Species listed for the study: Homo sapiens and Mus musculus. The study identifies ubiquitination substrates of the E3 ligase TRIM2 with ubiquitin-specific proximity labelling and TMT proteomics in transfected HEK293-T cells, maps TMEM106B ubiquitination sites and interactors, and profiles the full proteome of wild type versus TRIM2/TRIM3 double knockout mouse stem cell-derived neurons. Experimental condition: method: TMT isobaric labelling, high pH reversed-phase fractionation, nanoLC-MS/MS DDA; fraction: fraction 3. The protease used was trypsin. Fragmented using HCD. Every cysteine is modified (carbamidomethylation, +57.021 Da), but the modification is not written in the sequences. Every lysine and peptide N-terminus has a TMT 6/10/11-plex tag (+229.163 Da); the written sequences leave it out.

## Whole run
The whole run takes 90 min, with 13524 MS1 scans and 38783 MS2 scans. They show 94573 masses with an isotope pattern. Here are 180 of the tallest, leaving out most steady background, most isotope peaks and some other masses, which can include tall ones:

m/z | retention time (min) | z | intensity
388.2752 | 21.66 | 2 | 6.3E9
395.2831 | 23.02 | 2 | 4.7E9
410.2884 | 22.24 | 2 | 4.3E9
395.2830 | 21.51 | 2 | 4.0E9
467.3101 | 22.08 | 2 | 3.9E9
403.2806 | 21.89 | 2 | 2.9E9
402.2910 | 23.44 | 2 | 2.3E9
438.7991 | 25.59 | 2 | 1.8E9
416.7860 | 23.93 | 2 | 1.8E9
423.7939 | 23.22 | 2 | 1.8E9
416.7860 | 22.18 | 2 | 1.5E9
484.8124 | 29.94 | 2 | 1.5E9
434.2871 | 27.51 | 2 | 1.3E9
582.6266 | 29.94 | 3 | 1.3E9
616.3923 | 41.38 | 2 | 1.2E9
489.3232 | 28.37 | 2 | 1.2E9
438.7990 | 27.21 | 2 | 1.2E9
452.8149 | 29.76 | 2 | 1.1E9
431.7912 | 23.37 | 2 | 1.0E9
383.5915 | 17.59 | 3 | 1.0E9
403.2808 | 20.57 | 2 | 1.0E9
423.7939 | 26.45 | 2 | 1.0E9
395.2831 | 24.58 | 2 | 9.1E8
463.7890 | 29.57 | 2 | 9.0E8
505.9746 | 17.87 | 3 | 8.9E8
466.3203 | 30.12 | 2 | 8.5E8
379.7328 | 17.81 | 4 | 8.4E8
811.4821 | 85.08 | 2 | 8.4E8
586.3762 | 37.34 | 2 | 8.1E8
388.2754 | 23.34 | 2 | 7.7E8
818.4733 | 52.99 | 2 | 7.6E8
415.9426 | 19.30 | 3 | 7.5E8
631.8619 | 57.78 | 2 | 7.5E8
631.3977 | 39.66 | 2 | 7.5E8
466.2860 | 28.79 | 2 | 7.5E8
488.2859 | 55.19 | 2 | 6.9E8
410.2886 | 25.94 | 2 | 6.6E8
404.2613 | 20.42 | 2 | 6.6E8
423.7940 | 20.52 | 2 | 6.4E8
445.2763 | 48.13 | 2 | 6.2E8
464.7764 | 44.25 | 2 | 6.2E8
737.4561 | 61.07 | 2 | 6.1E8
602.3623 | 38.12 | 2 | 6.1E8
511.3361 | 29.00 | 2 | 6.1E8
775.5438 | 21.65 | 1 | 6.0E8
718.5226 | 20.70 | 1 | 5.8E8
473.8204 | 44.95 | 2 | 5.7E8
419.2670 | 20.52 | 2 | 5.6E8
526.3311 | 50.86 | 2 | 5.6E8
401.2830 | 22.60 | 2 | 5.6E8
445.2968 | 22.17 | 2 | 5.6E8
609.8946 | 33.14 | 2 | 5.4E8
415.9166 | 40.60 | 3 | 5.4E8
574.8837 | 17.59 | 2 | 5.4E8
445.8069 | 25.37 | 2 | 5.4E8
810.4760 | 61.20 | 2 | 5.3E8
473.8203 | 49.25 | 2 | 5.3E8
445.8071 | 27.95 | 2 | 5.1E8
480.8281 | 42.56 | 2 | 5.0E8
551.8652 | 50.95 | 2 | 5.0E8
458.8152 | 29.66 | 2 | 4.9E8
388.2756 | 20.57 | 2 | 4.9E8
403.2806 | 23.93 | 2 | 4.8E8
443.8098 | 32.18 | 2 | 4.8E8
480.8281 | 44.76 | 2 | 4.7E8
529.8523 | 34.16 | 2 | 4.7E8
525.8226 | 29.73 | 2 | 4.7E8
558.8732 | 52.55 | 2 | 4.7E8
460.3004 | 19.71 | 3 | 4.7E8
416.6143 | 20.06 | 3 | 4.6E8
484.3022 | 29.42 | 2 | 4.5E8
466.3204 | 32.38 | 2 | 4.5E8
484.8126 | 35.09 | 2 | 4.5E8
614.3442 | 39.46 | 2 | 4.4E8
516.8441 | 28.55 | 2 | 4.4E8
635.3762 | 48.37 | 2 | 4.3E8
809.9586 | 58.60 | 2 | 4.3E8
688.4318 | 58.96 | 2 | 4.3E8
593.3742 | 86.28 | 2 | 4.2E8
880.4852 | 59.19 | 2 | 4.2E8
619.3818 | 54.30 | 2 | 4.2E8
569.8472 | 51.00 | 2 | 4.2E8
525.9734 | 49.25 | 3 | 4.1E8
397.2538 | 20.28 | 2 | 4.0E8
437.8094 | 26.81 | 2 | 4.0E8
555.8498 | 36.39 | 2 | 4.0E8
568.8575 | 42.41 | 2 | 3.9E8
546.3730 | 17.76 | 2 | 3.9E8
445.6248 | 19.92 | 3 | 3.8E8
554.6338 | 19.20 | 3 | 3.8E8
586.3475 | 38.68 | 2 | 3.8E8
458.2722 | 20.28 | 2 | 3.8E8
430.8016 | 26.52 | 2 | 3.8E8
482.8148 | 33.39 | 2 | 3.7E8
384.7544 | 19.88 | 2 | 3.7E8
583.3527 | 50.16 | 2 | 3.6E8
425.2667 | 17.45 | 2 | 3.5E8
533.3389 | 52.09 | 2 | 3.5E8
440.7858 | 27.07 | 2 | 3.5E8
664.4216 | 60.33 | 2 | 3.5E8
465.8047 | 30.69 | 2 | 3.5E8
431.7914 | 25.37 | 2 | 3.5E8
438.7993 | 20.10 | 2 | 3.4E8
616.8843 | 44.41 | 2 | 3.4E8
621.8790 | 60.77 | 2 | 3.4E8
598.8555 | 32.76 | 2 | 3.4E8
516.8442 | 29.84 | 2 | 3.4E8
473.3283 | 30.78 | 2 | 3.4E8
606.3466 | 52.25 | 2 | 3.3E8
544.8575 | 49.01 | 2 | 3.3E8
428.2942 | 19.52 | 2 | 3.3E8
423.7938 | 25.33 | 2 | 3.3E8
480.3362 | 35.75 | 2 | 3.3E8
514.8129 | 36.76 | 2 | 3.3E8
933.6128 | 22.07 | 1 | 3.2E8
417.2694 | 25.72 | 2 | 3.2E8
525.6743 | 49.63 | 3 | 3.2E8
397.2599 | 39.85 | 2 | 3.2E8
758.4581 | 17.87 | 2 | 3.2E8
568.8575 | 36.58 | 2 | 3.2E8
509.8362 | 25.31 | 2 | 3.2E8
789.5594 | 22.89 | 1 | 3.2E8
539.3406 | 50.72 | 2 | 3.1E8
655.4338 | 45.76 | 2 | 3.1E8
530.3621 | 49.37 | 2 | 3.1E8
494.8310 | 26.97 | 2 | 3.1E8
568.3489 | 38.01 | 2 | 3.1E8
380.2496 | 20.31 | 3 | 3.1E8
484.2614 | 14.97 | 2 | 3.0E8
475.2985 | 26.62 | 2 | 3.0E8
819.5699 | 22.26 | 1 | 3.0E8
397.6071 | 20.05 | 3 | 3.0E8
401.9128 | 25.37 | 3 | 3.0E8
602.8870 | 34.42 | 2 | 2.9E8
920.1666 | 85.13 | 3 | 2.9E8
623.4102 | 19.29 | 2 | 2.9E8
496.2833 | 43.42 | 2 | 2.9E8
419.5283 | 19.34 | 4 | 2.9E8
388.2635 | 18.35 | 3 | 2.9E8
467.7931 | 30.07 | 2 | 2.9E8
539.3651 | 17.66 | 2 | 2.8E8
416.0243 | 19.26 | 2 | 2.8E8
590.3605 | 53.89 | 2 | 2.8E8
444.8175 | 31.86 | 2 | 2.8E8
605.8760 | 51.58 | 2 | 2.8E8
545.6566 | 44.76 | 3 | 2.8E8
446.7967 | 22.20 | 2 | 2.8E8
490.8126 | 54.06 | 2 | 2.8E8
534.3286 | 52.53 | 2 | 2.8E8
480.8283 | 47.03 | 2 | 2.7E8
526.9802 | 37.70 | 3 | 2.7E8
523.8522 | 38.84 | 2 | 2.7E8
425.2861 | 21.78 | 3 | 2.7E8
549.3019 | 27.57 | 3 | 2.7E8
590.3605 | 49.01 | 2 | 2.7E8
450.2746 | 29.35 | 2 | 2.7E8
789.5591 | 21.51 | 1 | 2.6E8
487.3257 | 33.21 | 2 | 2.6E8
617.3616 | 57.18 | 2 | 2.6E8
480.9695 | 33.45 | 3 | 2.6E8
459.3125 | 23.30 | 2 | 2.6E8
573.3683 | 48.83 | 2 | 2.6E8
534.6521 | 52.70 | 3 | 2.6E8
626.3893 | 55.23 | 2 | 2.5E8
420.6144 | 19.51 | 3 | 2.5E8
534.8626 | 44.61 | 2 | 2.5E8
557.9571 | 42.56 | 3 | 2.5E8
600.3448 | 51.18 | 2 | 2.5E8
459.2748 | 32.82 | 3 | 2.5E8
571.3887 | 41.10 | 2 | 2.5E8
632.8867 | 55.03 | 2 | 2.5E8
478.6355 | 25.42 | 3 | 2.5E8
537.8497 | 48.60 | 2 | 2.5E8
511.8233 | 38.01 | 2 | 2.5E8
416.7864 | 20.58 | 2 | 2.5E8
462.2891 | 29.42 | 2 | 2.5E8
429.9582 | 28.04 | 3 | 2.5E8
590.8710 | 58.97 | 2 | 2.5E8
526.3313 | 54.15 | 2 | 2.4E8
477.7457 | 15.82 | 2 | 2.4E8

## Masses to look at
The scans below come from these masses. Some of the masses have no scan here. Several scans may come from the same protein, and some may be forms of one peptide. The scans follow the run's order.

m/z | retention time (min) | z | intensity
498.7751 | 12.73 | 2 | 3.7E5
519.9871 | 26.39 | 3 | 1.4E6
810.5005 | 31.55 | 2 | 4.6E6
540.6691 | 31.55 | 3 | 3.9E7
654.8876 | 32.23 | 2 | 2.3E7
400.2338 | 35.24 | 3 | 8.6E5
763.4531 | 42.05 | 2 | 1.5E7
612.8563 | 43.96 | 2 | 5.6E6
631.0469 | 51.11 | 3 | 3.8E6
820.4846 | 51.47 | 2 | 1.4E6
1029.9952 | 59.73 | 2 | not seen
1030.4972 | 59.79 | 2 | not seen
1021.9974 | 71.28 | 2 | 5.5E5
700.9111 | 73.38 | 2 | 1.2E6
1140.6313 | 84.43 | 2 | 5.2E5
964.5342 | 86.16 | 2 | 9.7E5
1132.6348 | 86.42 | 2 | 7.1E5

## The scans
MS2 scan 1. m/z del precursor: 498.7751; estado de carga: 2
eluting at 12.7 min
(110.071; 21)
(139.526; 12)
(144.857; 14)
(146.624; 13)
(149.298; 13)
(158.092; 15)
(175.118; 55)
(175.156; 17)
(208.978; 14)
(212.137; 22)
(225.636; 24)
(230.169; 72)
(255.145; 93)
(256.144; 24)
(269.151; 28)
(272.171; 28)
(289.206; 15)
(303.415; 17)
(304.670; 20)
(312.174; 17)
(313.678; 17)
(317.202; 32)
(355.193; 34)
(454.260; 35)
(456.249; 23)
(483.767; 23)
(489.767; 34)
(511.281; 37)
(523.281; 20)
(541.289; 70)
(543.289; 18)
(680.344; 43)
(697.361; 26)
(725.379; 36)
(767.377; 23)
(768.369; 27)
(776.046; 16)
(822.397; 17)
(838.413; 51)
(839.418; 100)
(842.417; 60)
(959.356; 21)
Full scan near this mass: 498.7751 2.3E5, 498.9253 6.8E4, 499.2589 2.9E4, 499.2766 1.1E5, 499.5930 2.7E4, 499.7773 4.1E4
Ions assigned:
175.118 → y1+
272.171 → y2+
456.249 → y4+
543.289 → y5+
680.344 → y6+
317.202 → b1+
454.260 → b2+
541.289 → b3+
725.379 → b5+
158.092 → y1-NH3+
255.145 → y2-NH3+
523.281 → b3-H2O+
289.206 → a1+
489.767 → precursor-H2O++
110.071 → H immonium
230.169 → tag ion
Leading candidate: SHSPSPR
Chance of being right: 98%
From: Zinc finger protein 638 (Znf638, Q61464)

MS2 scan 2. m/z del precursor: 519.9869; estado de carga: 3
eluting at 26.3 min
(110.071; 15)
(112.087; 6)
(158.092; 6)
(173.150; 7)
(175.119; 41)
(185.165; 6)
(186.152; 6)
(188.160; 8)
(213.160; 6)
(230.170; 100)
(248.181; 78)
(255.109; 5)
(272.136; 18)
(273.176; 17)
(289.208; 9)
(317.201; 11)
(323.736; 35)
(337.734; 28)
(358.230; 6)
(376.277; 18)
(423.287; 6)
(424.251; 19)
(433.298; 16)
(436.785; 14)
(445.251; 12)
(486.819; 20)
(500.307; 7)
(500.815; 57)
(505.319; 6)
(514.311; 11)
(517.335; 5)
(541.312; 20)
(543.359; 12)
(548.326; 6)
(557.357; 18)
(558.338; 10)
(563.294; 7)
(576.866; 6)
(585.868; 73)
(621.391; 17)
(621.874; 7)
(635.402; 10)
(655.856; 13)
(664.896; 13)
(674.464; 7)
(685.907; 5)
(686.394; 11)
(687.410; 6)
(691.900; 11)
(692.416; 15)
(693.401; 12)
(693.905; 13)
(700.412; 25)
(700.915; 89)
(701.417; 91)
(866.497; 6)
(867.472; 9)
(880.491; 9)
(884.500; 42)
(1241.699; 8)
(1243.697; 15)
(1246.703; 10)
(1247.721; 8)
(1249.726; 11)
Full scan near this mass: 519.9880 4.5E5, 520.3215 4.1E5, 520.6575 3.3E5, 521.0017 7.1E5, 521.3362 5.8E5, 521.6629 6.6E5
Ions assigned:
175.119 → y1+
445.251 → y4+
558.338 → y5+
686.394 → y6+
884.500 → y8+
621.391 → y9++
317.201 → b1+
674.464 → b2+
337.734 → b2++
436.785 → b4++
500.815 → b5++
557.357 → b6++
585.868 → b7++
635.402 → b8++
692.416 → b9++
158.092 → y1-NH3+
272.136 → y2-NH3+
541.312 → y5-NH3+
866.497 → y8-H2O+
867.472 → y8-NH3+
576.866 → b7-H2O++
289.208 → a1+
514.311 → precursor-NH3+++
112.087 → R-NH3 immonium
230.170 → tag ion
Leading candidate: SKPTQIGVNR
Chance of being right: 99%
From: Zinc finger protein 638 (Znf638, Q61464)

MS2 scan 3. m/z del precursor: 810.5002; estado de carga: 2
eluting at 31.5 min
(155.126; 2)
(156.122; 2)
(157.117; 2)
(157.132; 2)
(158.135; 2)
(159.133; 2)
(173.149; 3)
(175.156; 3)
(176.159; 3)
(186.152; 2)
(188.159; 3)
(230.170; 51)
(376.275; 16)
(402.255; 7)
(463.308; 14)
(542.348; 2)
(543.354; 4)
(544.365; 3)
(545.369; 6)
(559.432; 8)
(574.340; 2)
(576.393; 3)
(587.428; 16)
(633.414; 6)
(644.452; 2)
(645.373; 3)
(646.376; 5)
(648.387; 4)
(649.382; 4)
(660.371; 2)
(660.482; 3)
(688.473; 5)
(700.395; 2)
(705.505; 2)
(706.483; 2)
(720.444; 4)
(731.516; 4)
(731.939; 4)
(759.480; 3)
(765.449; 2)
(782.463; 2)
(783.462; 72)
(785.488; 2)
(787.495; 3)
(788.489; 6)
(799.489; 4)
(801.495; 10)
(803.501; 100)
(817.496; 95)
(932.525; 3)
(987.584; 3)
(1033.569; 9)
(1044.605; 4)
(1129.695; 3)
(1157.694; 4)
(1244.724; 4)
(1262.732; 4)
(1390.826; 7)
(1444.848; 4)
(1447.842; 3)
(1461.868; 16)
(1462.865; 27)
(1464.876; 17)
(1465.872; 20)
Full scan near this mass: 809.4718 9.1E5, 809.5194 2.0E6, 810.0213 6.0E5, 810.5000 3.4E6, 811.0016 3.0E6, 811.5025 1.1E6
Ions assigned:
376.275 → y1+
463.308 → y2+
576.393 → y3+
633.414 → y4+
720.444 → y5+
817.496 → y6+
932.525 → y7+
1033.569 → y8+
587.428 → b1+
688.473 → b2+
803.501 → b3+
987.584 → b5+
1044.605 → b6+
1157.694 → b7+
1244.724 → b8+
799.489 → y6-H2O+
785.488 → b3-H2O+
559.432 → a1+
660.482 → a2+
1129.695 → a7+
801.495 → precursor-H2O++
230.170 → tag ion
Leading candidate: KTDPSGLSK
Chance of being right: 99%
From: CD166 antigen (Alcam, Q61490)

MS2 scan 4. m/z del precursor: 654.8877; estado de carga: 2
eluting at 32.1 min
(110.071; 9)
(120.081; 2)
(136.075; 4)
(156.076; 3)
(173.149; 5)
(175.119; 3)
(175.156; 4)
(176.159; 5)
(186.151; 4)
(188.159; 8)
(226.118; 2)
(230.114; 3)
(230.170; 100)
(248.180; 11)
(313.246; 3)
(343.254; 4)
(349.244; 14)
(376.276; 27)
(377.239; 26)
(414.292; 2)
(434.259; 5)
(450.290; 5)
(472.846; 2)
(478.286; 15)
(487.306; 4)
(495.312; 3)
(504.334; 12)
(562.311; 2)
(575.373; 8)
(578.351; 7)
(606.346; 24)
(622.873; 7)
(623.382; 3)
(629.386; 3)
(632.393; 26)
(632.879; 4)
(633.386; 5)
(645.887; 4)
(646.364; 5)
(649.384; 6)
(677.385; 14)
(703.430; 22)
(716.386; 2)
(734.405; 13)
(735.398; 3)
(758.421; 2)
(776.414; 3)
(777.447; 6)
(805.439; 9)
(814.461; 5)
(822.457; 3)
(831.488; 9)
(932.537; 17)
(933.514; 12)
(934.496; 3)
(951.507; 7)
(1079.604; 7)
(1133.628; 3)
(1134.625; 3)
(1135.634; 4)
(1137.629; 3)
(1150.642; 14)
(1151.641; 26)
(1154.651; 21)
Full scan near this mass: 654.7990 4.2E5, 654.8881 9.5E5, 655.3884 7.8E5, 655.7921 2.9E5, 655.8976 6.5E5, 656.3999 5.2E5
Ions assigned:
376.276 → y1+
504.334 → y2+
575.373 → y3+
632.393 → y4+
703.430 → y5+
831.488 → y6+
932.537 → y7+
377.239 → b1+
478.286 → b2+
606.346 → b3+
677.385 → b4+
734.405 → b5+
805.439 → b6+
487.306 → y2-NH3+
814.461 → y6-NH3+
716.386 → b5-H2O+
349.244 → a1+
450.290 → a2+
578.351 → a3+
649.384 → a4+
777.447 → a6+
645.887 → precursor-H2O++
230.114 → internal TQ
120.081 → F immonium
230.170 → tag ion
Leading candidate: FTQAGAQK
Chance of being right: 99%
From: Zinc finger protein 638 (Znf638, Q61464)

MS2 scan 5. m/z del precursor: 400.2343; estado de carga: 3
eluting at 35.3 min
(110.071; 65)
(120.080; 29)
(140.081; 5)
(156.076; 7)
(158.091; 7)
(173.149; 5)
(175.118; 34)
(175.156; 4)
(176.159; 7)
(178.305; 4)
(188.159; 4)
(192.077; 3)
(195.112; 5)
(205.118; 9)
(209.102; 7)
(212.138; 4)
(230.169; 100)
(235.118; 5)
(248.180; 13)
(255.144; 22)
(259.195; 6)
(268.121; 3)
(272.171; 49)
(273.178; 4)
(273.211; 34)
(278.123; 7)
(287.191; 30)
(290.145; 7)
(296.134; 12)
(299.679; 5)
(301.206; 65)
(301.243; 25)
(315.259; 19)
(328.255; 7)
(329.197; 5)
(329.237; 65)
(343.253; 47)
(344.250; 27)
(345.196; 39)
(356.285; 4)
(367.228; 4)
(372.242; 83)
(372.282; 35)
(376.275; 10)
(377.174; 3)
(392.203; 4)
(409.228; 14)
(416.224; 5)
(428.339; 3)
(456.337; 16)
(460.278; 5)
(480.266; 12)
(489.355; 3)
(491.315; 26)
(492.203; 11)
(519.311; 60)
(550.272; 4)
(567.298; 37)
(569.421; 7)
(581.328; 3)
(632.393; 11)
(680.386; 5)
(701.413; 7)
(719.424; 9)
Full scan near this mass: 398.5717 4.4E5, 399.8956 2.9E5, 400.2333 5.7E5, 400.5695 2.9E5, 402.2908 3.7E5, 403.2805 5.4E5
Ions assigned:
175.118 → y1+
272.171 → y2+
409.228 → y3+
205.118 → y3++
480.266 → y4+
567.298 → y5+
680.386 → y6+
301.206 → b1+
372.242 → b2+
519.311 → b3+
632.393 → b4+
719.424 → b5+
158.091 → y1-NH3+
255.144 → y2-NH3+
392.203 → y3-NH3+
550.272 → y5-NH3+
701.413 → b5-H2O+
273.211 → a1+
344.250 → a2+
491.315 → a3+
209.102 → internal AH
235.118 → internal HP
278.123 → internal SAH-H2O
296.134 → internal SAH
110.071 → H immonium
120.080 → F immonium
230.169 → tag ion
Leading candidate: AAFLSAHPR
Chance of being right: 99%
From: Tubulin-specific chaperone E (Tbce, Q8CIV8)

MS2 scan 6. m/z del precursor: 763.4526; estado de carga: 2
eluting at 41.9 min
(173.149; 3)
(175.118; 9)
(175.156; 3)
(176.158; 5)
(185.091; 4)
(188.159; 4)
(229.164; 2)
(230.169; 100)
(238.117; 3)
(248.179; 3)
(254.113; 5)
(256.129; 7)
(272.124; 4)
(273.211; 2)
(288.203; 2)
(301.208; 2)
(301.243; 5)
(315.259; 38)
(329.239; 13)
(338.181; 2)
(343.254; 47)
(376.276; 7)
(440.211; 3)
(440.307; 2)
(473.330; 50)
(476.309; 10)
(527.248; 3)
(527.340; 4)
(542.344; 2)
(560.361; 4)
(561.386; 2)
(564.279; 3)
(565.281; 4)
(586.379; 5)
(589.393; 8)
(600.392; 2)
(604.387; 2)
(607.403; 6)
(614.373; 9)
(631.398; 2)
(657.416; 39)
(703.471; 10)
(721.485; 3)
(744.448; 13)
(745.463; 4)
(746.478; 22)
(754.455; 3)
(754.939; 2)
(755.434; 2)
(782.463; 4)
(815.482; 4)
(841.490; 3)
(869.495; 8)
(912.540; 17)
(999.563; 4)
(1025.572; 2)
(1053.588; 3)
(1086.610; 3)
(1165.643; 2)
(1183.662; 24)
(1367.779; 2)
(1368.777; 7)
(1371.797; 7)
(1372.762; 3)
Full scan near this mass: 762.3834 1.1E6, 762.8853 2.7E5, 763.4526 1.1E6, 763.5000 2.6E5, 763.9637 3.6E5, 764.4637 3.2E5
Ions assigned:
376.276 → y1+
473.330 → y2+
560.361 → y3+
657.416 → y4+
744.448 → y5+
815.482 → y6+
912.540 → y7+
999.563 → y8+
1086.610 → y9+
1183.662 → y10+
343.254 → b1+
440.307 → b2+
527.340 → b3+
614.373 → b4+
782.463 → b6+
869.495 → b7+
1053.588 → b9+
542.344 → y3-H2O+
1165.643 → y10-H2O+
315.259 → a1+
586.379 → a4+
754.455 → precursor-H2O++
754.939 → precursor-NH3++
185.091 → internal PS
238.117 → internal SPA-H2O
254.113 → internal PSS-H2O
256.129 → internal SPA
272.124 → internal PSS
440.211 → internal PSSPA
527.248 → internal PSSPAS
230.169 → tag ion
755.434 → precursor-NH3++ iso1
Leading candidate: LPSSPASPSPK
Chance of being right: 99%
From: Band 4.1-like protein 1 (Epb41l1, Q9Z2H5)

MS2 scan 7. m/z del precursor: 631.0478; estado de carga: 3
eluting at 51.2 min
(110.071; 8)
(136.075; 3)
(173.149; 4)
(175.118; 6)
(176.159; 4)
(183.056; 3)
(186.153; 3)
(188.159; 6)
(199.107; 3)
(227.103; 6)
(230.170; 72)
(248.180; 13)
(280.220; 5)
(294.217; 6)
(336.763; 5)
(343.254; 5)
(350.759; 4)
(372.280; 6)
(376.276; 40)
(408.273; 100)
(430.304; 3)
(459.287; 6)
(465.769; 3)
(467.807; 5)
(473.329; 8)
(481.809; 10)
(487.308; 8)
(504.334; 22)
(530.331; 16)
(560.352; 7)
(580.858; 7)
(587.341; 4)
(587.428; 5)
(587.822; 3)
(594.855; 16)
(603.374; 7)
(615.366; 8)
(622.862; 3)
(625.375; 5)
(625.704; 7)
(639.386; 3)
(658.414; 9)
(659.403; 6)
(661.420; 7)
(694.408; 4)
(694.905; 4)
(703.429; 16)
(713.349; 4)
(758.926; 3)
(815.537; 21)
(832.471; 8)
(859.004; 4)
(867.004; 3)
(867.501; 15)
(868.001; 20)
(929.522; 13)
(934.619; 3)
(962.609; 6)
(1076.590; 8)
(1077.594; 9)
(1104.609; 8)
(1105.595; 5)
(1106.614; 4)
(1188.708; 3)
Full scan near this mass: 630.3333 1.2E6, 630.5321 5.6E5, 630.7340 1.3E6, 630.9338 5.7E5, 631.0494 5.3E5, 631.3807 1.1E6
Ions assigned:
376.276 → y1+
504.334 → y2+
703.429 → y4+
832.471 → y5+
929.522 → y6+
1076.590 → y7+
587.428 → b1+
294.217 → b1++
350.759 → b2++
815.537 → b3+
408.273 → b3++
962.609 → b4+
481.809 → b4++
530.331 → b5++
1188.708 → b6+
594.855 → b6++
694.408 → b8++
487.308 → y2-NH3+
615.366 → y3-NH3+
934.619 → a4+
625.375 → precursor-NH3+++
199.107 → internal PE-CO
227.103 → internal PE
230.170 → tag ion
625.704 → precursor-NH3+++ iso1
694.905 → b8++ iso1
1077.594 → y7+ iso1
Leading candidate: KLDFPEAQQK
Chance of being right: 99%
From: Zinc finger protein 638 (Znf638, Q61464)

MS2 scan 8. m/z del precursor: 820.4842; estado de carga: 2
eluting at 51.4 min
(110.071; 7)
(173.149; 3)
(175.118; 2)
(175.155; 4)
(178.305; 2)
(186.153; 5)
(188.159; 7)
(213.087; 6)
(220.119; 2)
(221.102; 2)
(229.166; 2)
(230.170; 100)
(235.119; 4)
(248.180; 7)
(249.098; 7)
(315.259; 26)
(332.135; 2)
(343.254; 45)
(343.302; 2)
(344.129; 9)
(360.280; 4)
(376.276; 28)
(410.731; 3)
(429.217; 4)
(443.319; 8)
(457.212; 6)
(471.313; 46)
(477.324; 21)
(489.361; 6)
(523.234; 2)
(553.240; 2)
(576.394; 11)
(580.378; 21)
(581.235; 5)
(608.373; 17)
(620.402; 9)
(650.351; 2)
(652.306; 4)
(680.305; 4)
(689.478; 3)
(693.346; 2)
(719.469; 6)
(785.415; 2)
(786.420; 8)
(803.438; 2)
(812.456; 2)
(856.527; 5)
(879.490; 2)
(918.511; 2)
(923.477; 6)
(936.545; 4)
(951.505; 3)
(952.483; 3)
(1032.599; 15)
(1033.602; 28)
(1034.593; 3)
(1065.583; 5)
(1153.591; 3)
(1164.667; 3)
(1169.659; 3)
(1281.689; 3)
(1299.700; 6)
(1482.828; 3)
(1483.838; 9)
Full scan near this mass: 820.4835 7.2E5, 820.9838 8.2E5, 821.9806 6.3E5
Ions assigned:
376.276 → y1+
477.324 → y2+
576.394 → y3+
689.478 → y4+
1032.599 → y7+
1169.659 → y8+
343.254 → b1+
471.313 → b2+
608.373 → b3+
410.731 → b5++
951.505 → b6+
918.511 → y6-NH3+
315.259 → a1+
443.319 → a2+
580.378 → a3+
213.087 → internal PD
235.119 → internal HP
344.129 → internal PDM
457.212 → internal PDML
110.071 → H immonium
230.170 → tag ion
Leading candidate: LQHPDMLVTK
Chance of being right: 99%
From: Band 4.1-like protein 1 (Epb41l1, Q9Z2H5)

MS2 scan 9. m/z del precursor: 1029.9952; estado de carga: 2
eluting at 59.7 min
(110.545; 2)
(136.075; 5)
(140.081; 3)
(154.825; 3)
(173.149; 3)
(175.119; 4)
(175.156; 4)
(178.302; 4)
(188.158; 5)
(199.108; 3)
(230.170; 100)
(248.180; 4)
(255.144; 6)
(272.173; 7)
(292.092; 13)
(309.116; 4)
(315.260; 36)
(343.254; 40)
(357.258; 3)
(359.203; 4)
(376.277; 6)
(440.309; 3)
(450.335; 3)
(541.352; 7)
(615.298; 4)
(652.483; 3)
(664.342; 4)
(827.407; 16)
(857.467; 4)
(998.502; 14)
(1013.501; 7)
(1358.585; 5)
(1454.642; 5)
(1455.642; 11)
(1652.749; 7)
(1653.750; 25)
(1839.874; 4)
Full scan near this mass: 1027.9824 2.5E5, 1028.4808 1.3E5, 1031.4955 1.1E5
Ions assigned:
175.119 → y1+
272.173 → y2+
359.203 → y3+
664.342 → y6+
827.407 → y7+
343.254 → b1+
440.309 → b2+
541.352 → b3+
255.144 → y2-NH3+
1454.642 → y13-CH4SO+
1652.749 → y15-CH4SO+
315.260 → a1+
136.075 → Y immonium
230.170 → tag ion
Leading candidate: LPTPSM[+15.9949]MNDYYAASPR
Chance of being right: 55%
Close rivals: LPTPSMM[+15.9949]NDYYAASPR (45%)
From: Zinc finger protein 638 (Znf638, Q61464)

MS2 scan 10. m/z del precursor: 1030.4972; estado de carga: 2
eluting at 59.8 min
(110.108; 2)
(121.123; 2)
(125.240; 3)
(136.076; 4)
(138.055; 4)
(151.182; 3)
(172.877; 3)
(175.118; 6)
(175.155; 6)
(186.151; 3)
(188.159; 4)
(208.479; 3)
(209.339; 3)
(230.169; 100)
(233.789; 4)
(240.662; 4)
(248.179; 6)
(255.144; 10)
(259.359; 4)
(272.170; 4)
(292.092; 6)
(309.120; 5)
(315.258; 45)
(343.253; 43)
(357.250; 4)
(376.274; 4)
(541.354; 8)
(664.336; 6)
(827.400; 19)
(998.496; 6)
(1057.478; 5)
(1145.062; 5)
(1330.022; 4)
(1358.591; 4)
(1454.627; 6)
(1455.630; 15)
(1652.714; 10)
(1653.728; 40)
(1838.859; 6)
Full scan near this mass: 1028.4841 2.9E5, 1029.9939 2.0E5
Ions assigned:
175.118 → y1+
272.170 → y2+
664.336 → y6+
827.400 → y7+
343.253 → b1+
541.354 → b3+
255.144 → y2-NH3+
1454.627 → y13-CH4SO+
315.258 → a1+
136.076 → Y immonium
230.169 → tag ion
1455.630 → y13-CH4SO+ iso1
Leading candidate: LPTPSM[+15.9949]MNDYYAASPR selected as M+1
Chance of being right: 45%
Close rivals: LPTPSMM[+15.9949]NDYYAASPR selected as M+1 (40%)
From: Zinc finger protein 638 (Znf638, Q61464)

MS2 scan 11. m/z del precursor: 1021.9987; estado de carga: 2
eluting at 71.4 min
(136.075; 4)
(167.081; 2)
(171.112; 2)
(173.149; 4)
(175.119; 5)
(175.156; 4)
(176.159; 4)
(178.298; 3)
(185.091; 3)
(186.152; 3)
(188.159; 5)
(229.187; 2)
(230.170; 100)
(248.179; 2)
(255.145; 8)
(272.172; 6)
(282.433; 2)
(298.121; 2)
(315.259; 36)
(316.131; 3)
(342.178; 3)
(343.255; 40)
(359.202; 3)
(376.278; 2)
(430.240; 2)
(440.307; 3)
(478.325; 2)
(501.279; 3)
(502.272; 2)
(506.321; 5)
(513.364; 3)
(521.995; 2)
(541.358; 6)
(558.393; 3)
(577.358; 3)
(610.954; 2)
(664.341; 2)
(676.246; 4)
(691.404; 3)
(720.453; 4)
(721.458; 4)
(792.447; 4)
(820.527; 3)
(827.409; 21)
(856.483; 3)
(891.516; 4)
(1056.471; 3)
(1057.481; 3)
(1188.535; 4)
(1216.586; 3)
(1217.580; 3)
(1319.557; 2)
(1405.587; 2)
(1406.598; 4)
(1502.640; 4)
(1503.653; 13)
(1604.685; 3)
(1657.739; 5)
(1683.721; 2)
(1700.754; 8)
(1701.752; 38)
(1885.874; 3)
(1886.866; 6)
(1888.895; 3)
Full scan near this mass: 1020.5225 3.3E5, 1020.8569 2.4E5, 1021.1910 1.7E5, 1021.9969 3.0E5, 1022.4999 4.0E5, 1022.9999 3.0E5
Ions assigned:
175.119 → y1+
272.172 → y2+
359.202 → y3+
430.240 → y4+
501.279 → y5+
664.341 → y6+
827.409 → y7+
1056.471 → y9+
1405.587 → y12+
1502.640 → y13+
1700.754 → y15+
343.255 → b1+
440.307 → b2+
541.358 → b3+
856.483 → b6+
1216.586 → b9+
255.145 → y2-NH3+
342.178 → y3-NH3+
1683.721 → y15-NH3+
315.259 → a1+
513.364 → a3+
298.121 → internal PSM-H2O
316.131 → internal PSM
676.246 → internal PSMMND
136.075 → Y immonium
230.170 → tag ion
1057.481 → y9+ iso1
1217.580 → b9+ iso1
Leading candidate: LPTPSMMNDYYAASPR
Chance of being right: 99%
From: Zinc finger protein 638 (Znf638, Q61464)

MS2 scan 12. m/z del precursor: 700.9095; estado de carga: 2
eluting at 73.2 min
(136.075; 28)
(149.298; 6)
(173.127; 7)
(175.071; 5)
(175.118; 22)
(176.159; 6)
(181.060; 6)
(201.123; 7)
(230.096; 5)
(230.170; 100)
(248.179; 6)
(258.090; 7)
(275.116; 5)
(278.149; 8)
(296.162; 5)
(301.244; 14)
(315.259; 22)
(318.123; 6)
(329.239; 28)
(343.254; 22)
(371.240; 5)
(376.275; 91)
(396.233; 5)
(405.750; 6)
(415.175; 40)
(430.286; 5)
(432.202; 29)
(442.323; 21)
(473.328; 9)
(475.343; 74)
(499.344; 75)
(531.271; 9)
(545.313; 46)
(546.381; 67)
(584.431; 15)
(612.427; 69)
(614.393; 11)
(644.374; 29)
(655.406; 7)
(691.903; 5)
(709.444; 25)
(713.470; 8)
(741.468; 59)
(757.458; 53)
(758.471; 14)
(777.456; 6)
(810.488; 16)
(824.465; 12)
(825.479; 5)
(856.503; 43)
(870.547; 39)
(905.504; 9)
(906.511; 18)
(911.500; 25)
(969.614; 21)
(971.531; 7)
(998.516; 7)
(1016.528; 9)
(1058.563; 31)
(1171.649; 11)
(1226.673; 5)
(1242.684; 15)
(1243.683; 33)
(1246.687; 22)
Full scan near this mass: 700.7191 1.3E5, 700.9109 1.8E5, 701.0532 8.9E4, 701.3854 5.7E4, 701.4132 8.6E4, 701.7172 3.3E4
Ions assigned:
175.118 → y1+
432.202 → y3+
531.271 → y4+
856.503 → y7+
971.531 → y8+
1058.563 → y9+
343.254 → b1+
430.286 → b2+
545.313 → b3+
644.374 → b4+
757.458 → b5+
870.547 → b6+
969.614 → b7+
318.123 → y2-NH3+
415.175 → y3-NH3+
315.259 → a1+
691.903 → precursor-H2O++
230.170 → tag ion
Leading candidate: ISDVLLVPCR
Chance of being right: 99%
From: Zinc finger protein 638 (Znf638, Q61464)

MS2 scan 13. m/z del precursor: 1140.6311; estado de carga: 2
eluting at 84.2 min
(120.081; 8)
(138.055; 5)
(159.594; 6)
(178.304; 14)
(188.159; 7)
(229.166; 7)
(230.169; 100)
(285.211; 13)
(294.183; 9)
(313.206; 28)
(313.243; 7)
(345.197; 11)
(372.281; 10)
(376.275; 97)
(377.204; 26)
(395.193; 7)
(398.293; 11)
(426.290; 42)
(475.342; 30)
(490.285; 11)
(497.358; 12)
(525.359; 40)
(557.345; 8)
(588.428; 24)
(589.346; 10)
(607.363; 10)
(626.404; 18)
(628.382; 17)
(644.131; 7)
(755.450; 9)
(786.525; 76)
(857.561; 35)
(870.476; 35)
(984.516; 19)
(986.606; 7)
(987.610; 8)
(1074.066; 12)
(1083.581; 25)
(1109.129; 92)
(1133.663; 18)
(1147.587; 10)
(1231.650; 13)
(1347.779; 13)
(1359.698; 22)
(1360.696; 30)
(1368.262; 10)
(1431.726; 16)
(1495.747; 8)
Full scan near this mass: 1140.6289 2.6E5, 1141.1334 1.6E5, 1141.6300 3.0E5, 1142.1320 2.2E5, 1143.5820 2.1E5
Ions assigned:
376.275 → y1+
475.342 → y2+
588.428 → y3+
786.525 → y5+
857.561 → y6+
986.606 → y7+
1133.663 → y8+
377.204 → b1+
490.285 → b2+
1147.587 → b8+
426.290 → b2-CH4SO+
525.359 → b3-CH4SO+
626.404 → b4-CH4SO+
755.450 → b5-CH4SO+
870.476 → b6-CH4SO+
984.516 → b7-CH4SO+
1083.581 → b8-CH4SO+
1359.698 → b10-CH4SO+
120.081 → F immonium
230.169 → tag ion
987.610 → y7+ iso1
1360.696 → b10-CH4SO+ iso1
Leading candidate: M[+15.9949]LVTEDNVFEAPTLVK
Chance of being right: 70%
Close rivals: M[+15.9949]LVTEDNVFEAPTIVK (30%)
From: CD166 antigen (Alcam, Q61490)

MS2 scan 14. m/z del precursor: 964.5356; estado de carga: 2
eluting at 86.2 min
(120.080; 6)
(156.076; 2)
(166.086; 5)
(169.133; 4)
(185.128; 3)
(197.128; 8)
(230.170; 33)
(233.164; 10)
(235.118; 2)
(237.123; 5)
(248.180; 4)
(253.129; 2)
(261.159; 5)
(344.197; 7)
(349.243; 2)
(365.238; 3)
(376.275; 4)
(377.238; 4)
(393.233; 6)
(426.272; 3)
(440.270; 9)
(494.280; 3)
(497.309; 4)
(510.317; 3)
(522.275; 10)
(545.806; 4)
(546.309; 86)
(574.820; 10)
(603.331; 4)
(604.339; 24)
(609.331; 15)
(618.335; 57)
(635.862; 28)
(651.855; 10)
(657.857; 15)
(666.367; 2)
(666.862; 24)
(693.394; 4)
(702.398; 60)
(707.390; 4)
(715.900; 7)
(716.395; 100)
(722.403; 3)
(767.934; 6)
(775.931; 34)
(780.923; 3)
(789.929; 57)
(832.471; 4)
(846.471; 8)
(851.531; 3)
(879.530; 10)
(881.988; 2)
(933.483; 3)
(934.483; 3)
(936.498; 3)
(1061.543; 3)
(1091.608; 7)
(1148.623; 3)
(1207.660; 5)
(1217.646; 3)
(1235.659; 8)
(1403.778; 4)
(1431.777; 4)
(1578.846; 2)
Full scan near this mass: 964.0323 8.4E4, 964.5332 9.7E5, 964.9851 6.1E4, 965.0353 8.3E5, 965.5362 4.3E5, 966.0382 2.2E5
Ions assigned:
166.086 → y1+
237.123 → y2+
693.394 → y6+
393.233 → b1+
522.275 → b2+
879.530 → b3+
1091.608 → b5+
1148.623 → b6+
574.820 → b6++
1235.659 → b7+
618.335 → b7++
666.862 → b8++
1431.777 → b9+
716.395 → b9++
1578.846 → b10+
789.929 → b10++
846.471 → b11++
881.988 → b12++
1217.646 → b7-H2O+
609.331 → b7-H2O++
657.857 → b8-H2O++
707.390 → b9-H2O++
780.923 → b10-H2O++
365.238 → a1+
494.280 → a2+
851.531 → a3+
1207.660 → a7+
169.133 → internal PV-CO
185.128 → internal IA
197.128 → internal PV
233.164 → internal FI-CO
261.159 → internal FI
344.197 → internal PVF
120.080 → F immonium
230.170 → tag ion
Leading candidate: YEKPDGSPVFIAF
Chance of being right: 99%
From: CD166 antigen (Alcam, Q61490)

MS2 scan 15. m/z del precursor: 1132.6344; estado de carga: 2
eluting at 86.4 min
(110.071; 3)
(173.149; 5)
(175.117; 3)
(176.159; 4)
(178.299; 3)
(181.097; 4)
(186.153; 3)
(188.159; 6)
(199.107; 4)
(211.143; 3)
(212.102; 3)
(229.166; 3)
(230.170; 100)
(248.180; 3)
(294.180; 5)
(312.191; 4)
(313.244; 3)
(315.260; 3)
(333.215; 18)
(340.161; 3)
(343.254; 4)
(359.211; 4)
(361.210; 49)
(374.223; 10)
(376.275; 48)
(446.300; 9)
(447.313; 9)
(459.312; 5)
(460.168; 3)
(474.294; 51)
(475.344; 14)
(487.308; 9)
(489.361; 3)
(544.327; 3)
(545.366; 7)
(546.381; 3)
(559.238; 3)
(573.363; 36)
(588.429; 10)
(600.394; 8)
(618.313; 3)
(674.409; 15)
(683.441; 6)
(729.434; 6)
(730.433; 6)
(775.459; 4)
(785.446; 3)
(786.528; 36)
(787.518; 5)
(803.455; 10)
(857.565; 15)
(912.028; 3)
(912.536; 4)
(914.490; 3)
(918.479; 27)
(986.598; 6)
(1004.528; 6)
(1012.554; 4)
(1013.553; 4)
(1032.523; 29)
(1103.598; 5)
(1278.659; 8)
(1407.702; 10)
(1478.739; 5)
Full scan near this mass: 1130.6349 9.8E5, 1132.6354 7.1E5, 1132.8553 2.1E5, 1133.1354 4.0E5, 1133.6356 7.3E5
Ions assigned:
376.275 → y1+
475.344 → y2+
588.429 → y3+
786.528 → y5+
857.565 → y6+
986.598 → y7+
361.210 → b1+
474.294 → b2+
573.363 → b3+
674.409 → b4+
803.455 → b5+
918.479 → b6+
1032.523 → b7+
1278.659 → b9+
1407.702 → b10+
1478.739 → b11+
785.446 → b5-H2O+
333.215 → a1+
446.300 → a2+
545.366 → a3+
775.459 → a5+
1004.528 → a7+
181.097 → internal PT-H2O
199.107 → internal PT
294.180 → internal PTL-H2O
312.191 → internal PTL
460.168 → internal TEDN
230.170 → tag ion
Leading candidate: MLVTEDNVFEAPTLVK
Chance of being right: 70%
Close rivals: MLVTEDNVFEAPTIVK (30%)
From: CD166 antigen (Alcam, Q61490)

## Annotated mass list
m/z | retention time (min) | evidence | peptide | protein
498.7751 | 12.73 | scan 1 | SHSPSPR | Znf638
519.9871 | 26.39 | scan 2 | SKPTQIGVNR | Znf638
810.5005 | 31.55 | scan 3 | KTDPSGLSK | Alcam
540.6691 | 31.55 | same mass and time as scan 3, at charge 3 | KTDPSGLSK | Alcam
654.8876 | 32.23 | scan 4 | FTQAGAQK | Znf638
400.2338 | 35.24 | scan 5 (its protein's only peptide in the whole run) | AAFLSAHPR | Tbce (rests on one peptide)
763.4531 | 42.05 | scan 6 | LPSSPASPSPK | Epb41l1
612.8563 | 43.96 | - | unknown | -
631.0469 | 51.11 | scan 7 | KLDFPEAQQK | Znf638
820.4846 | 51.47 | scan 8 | LQHPDMLVTK | Epb41l1
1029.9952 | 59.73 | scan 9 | LPTPSM[+15.9949]MNDYYAASPR (site uncertain) | Znf638
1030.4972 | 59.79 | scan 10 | LPTPSM[+15.9949]MNDYYAASPR selected as M+1 (site uncertain) | Znf638
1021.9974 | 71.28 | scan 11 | LPTPSMMNDYYAASPR | Znf638
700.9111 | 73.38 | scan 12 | ISDVLLVPCR | Znf638
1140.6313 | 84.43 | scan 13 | M[+15.9949]LVTEDNVFEAPTLVK (I or L uncertain) | Alcam
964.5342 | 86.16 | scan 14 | YEKPDGSPVFIAF | Alcam
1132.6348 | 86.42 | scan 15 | MLVTEDNVFEAPTLVK (I or L uncertain) | Alcam

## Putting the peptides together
- Scans 1, 2, 4, 7, 9, 10, 11 and 12: 6 peptides of Zinc finger protein 638 (Znf638, Q61464). These scans cover residues 86-95, 394-401, 405-420, 486-492, 703-712 and 1453-1462 of its 1960 residues.
- Scans 3, 13, 14 and 15: 3 peptides of CD166 antigen (Alcam, Q61490). These scans cover residues 58-70, 114-129 and 423-431 of its 583 residues.
- Scans 6 and 8: 2 peptides of Band 4.1-like protein 1 (Epb41l1, Q9Z2H5). These scans cover residues 538-548 and 849-858 of its 879 residues.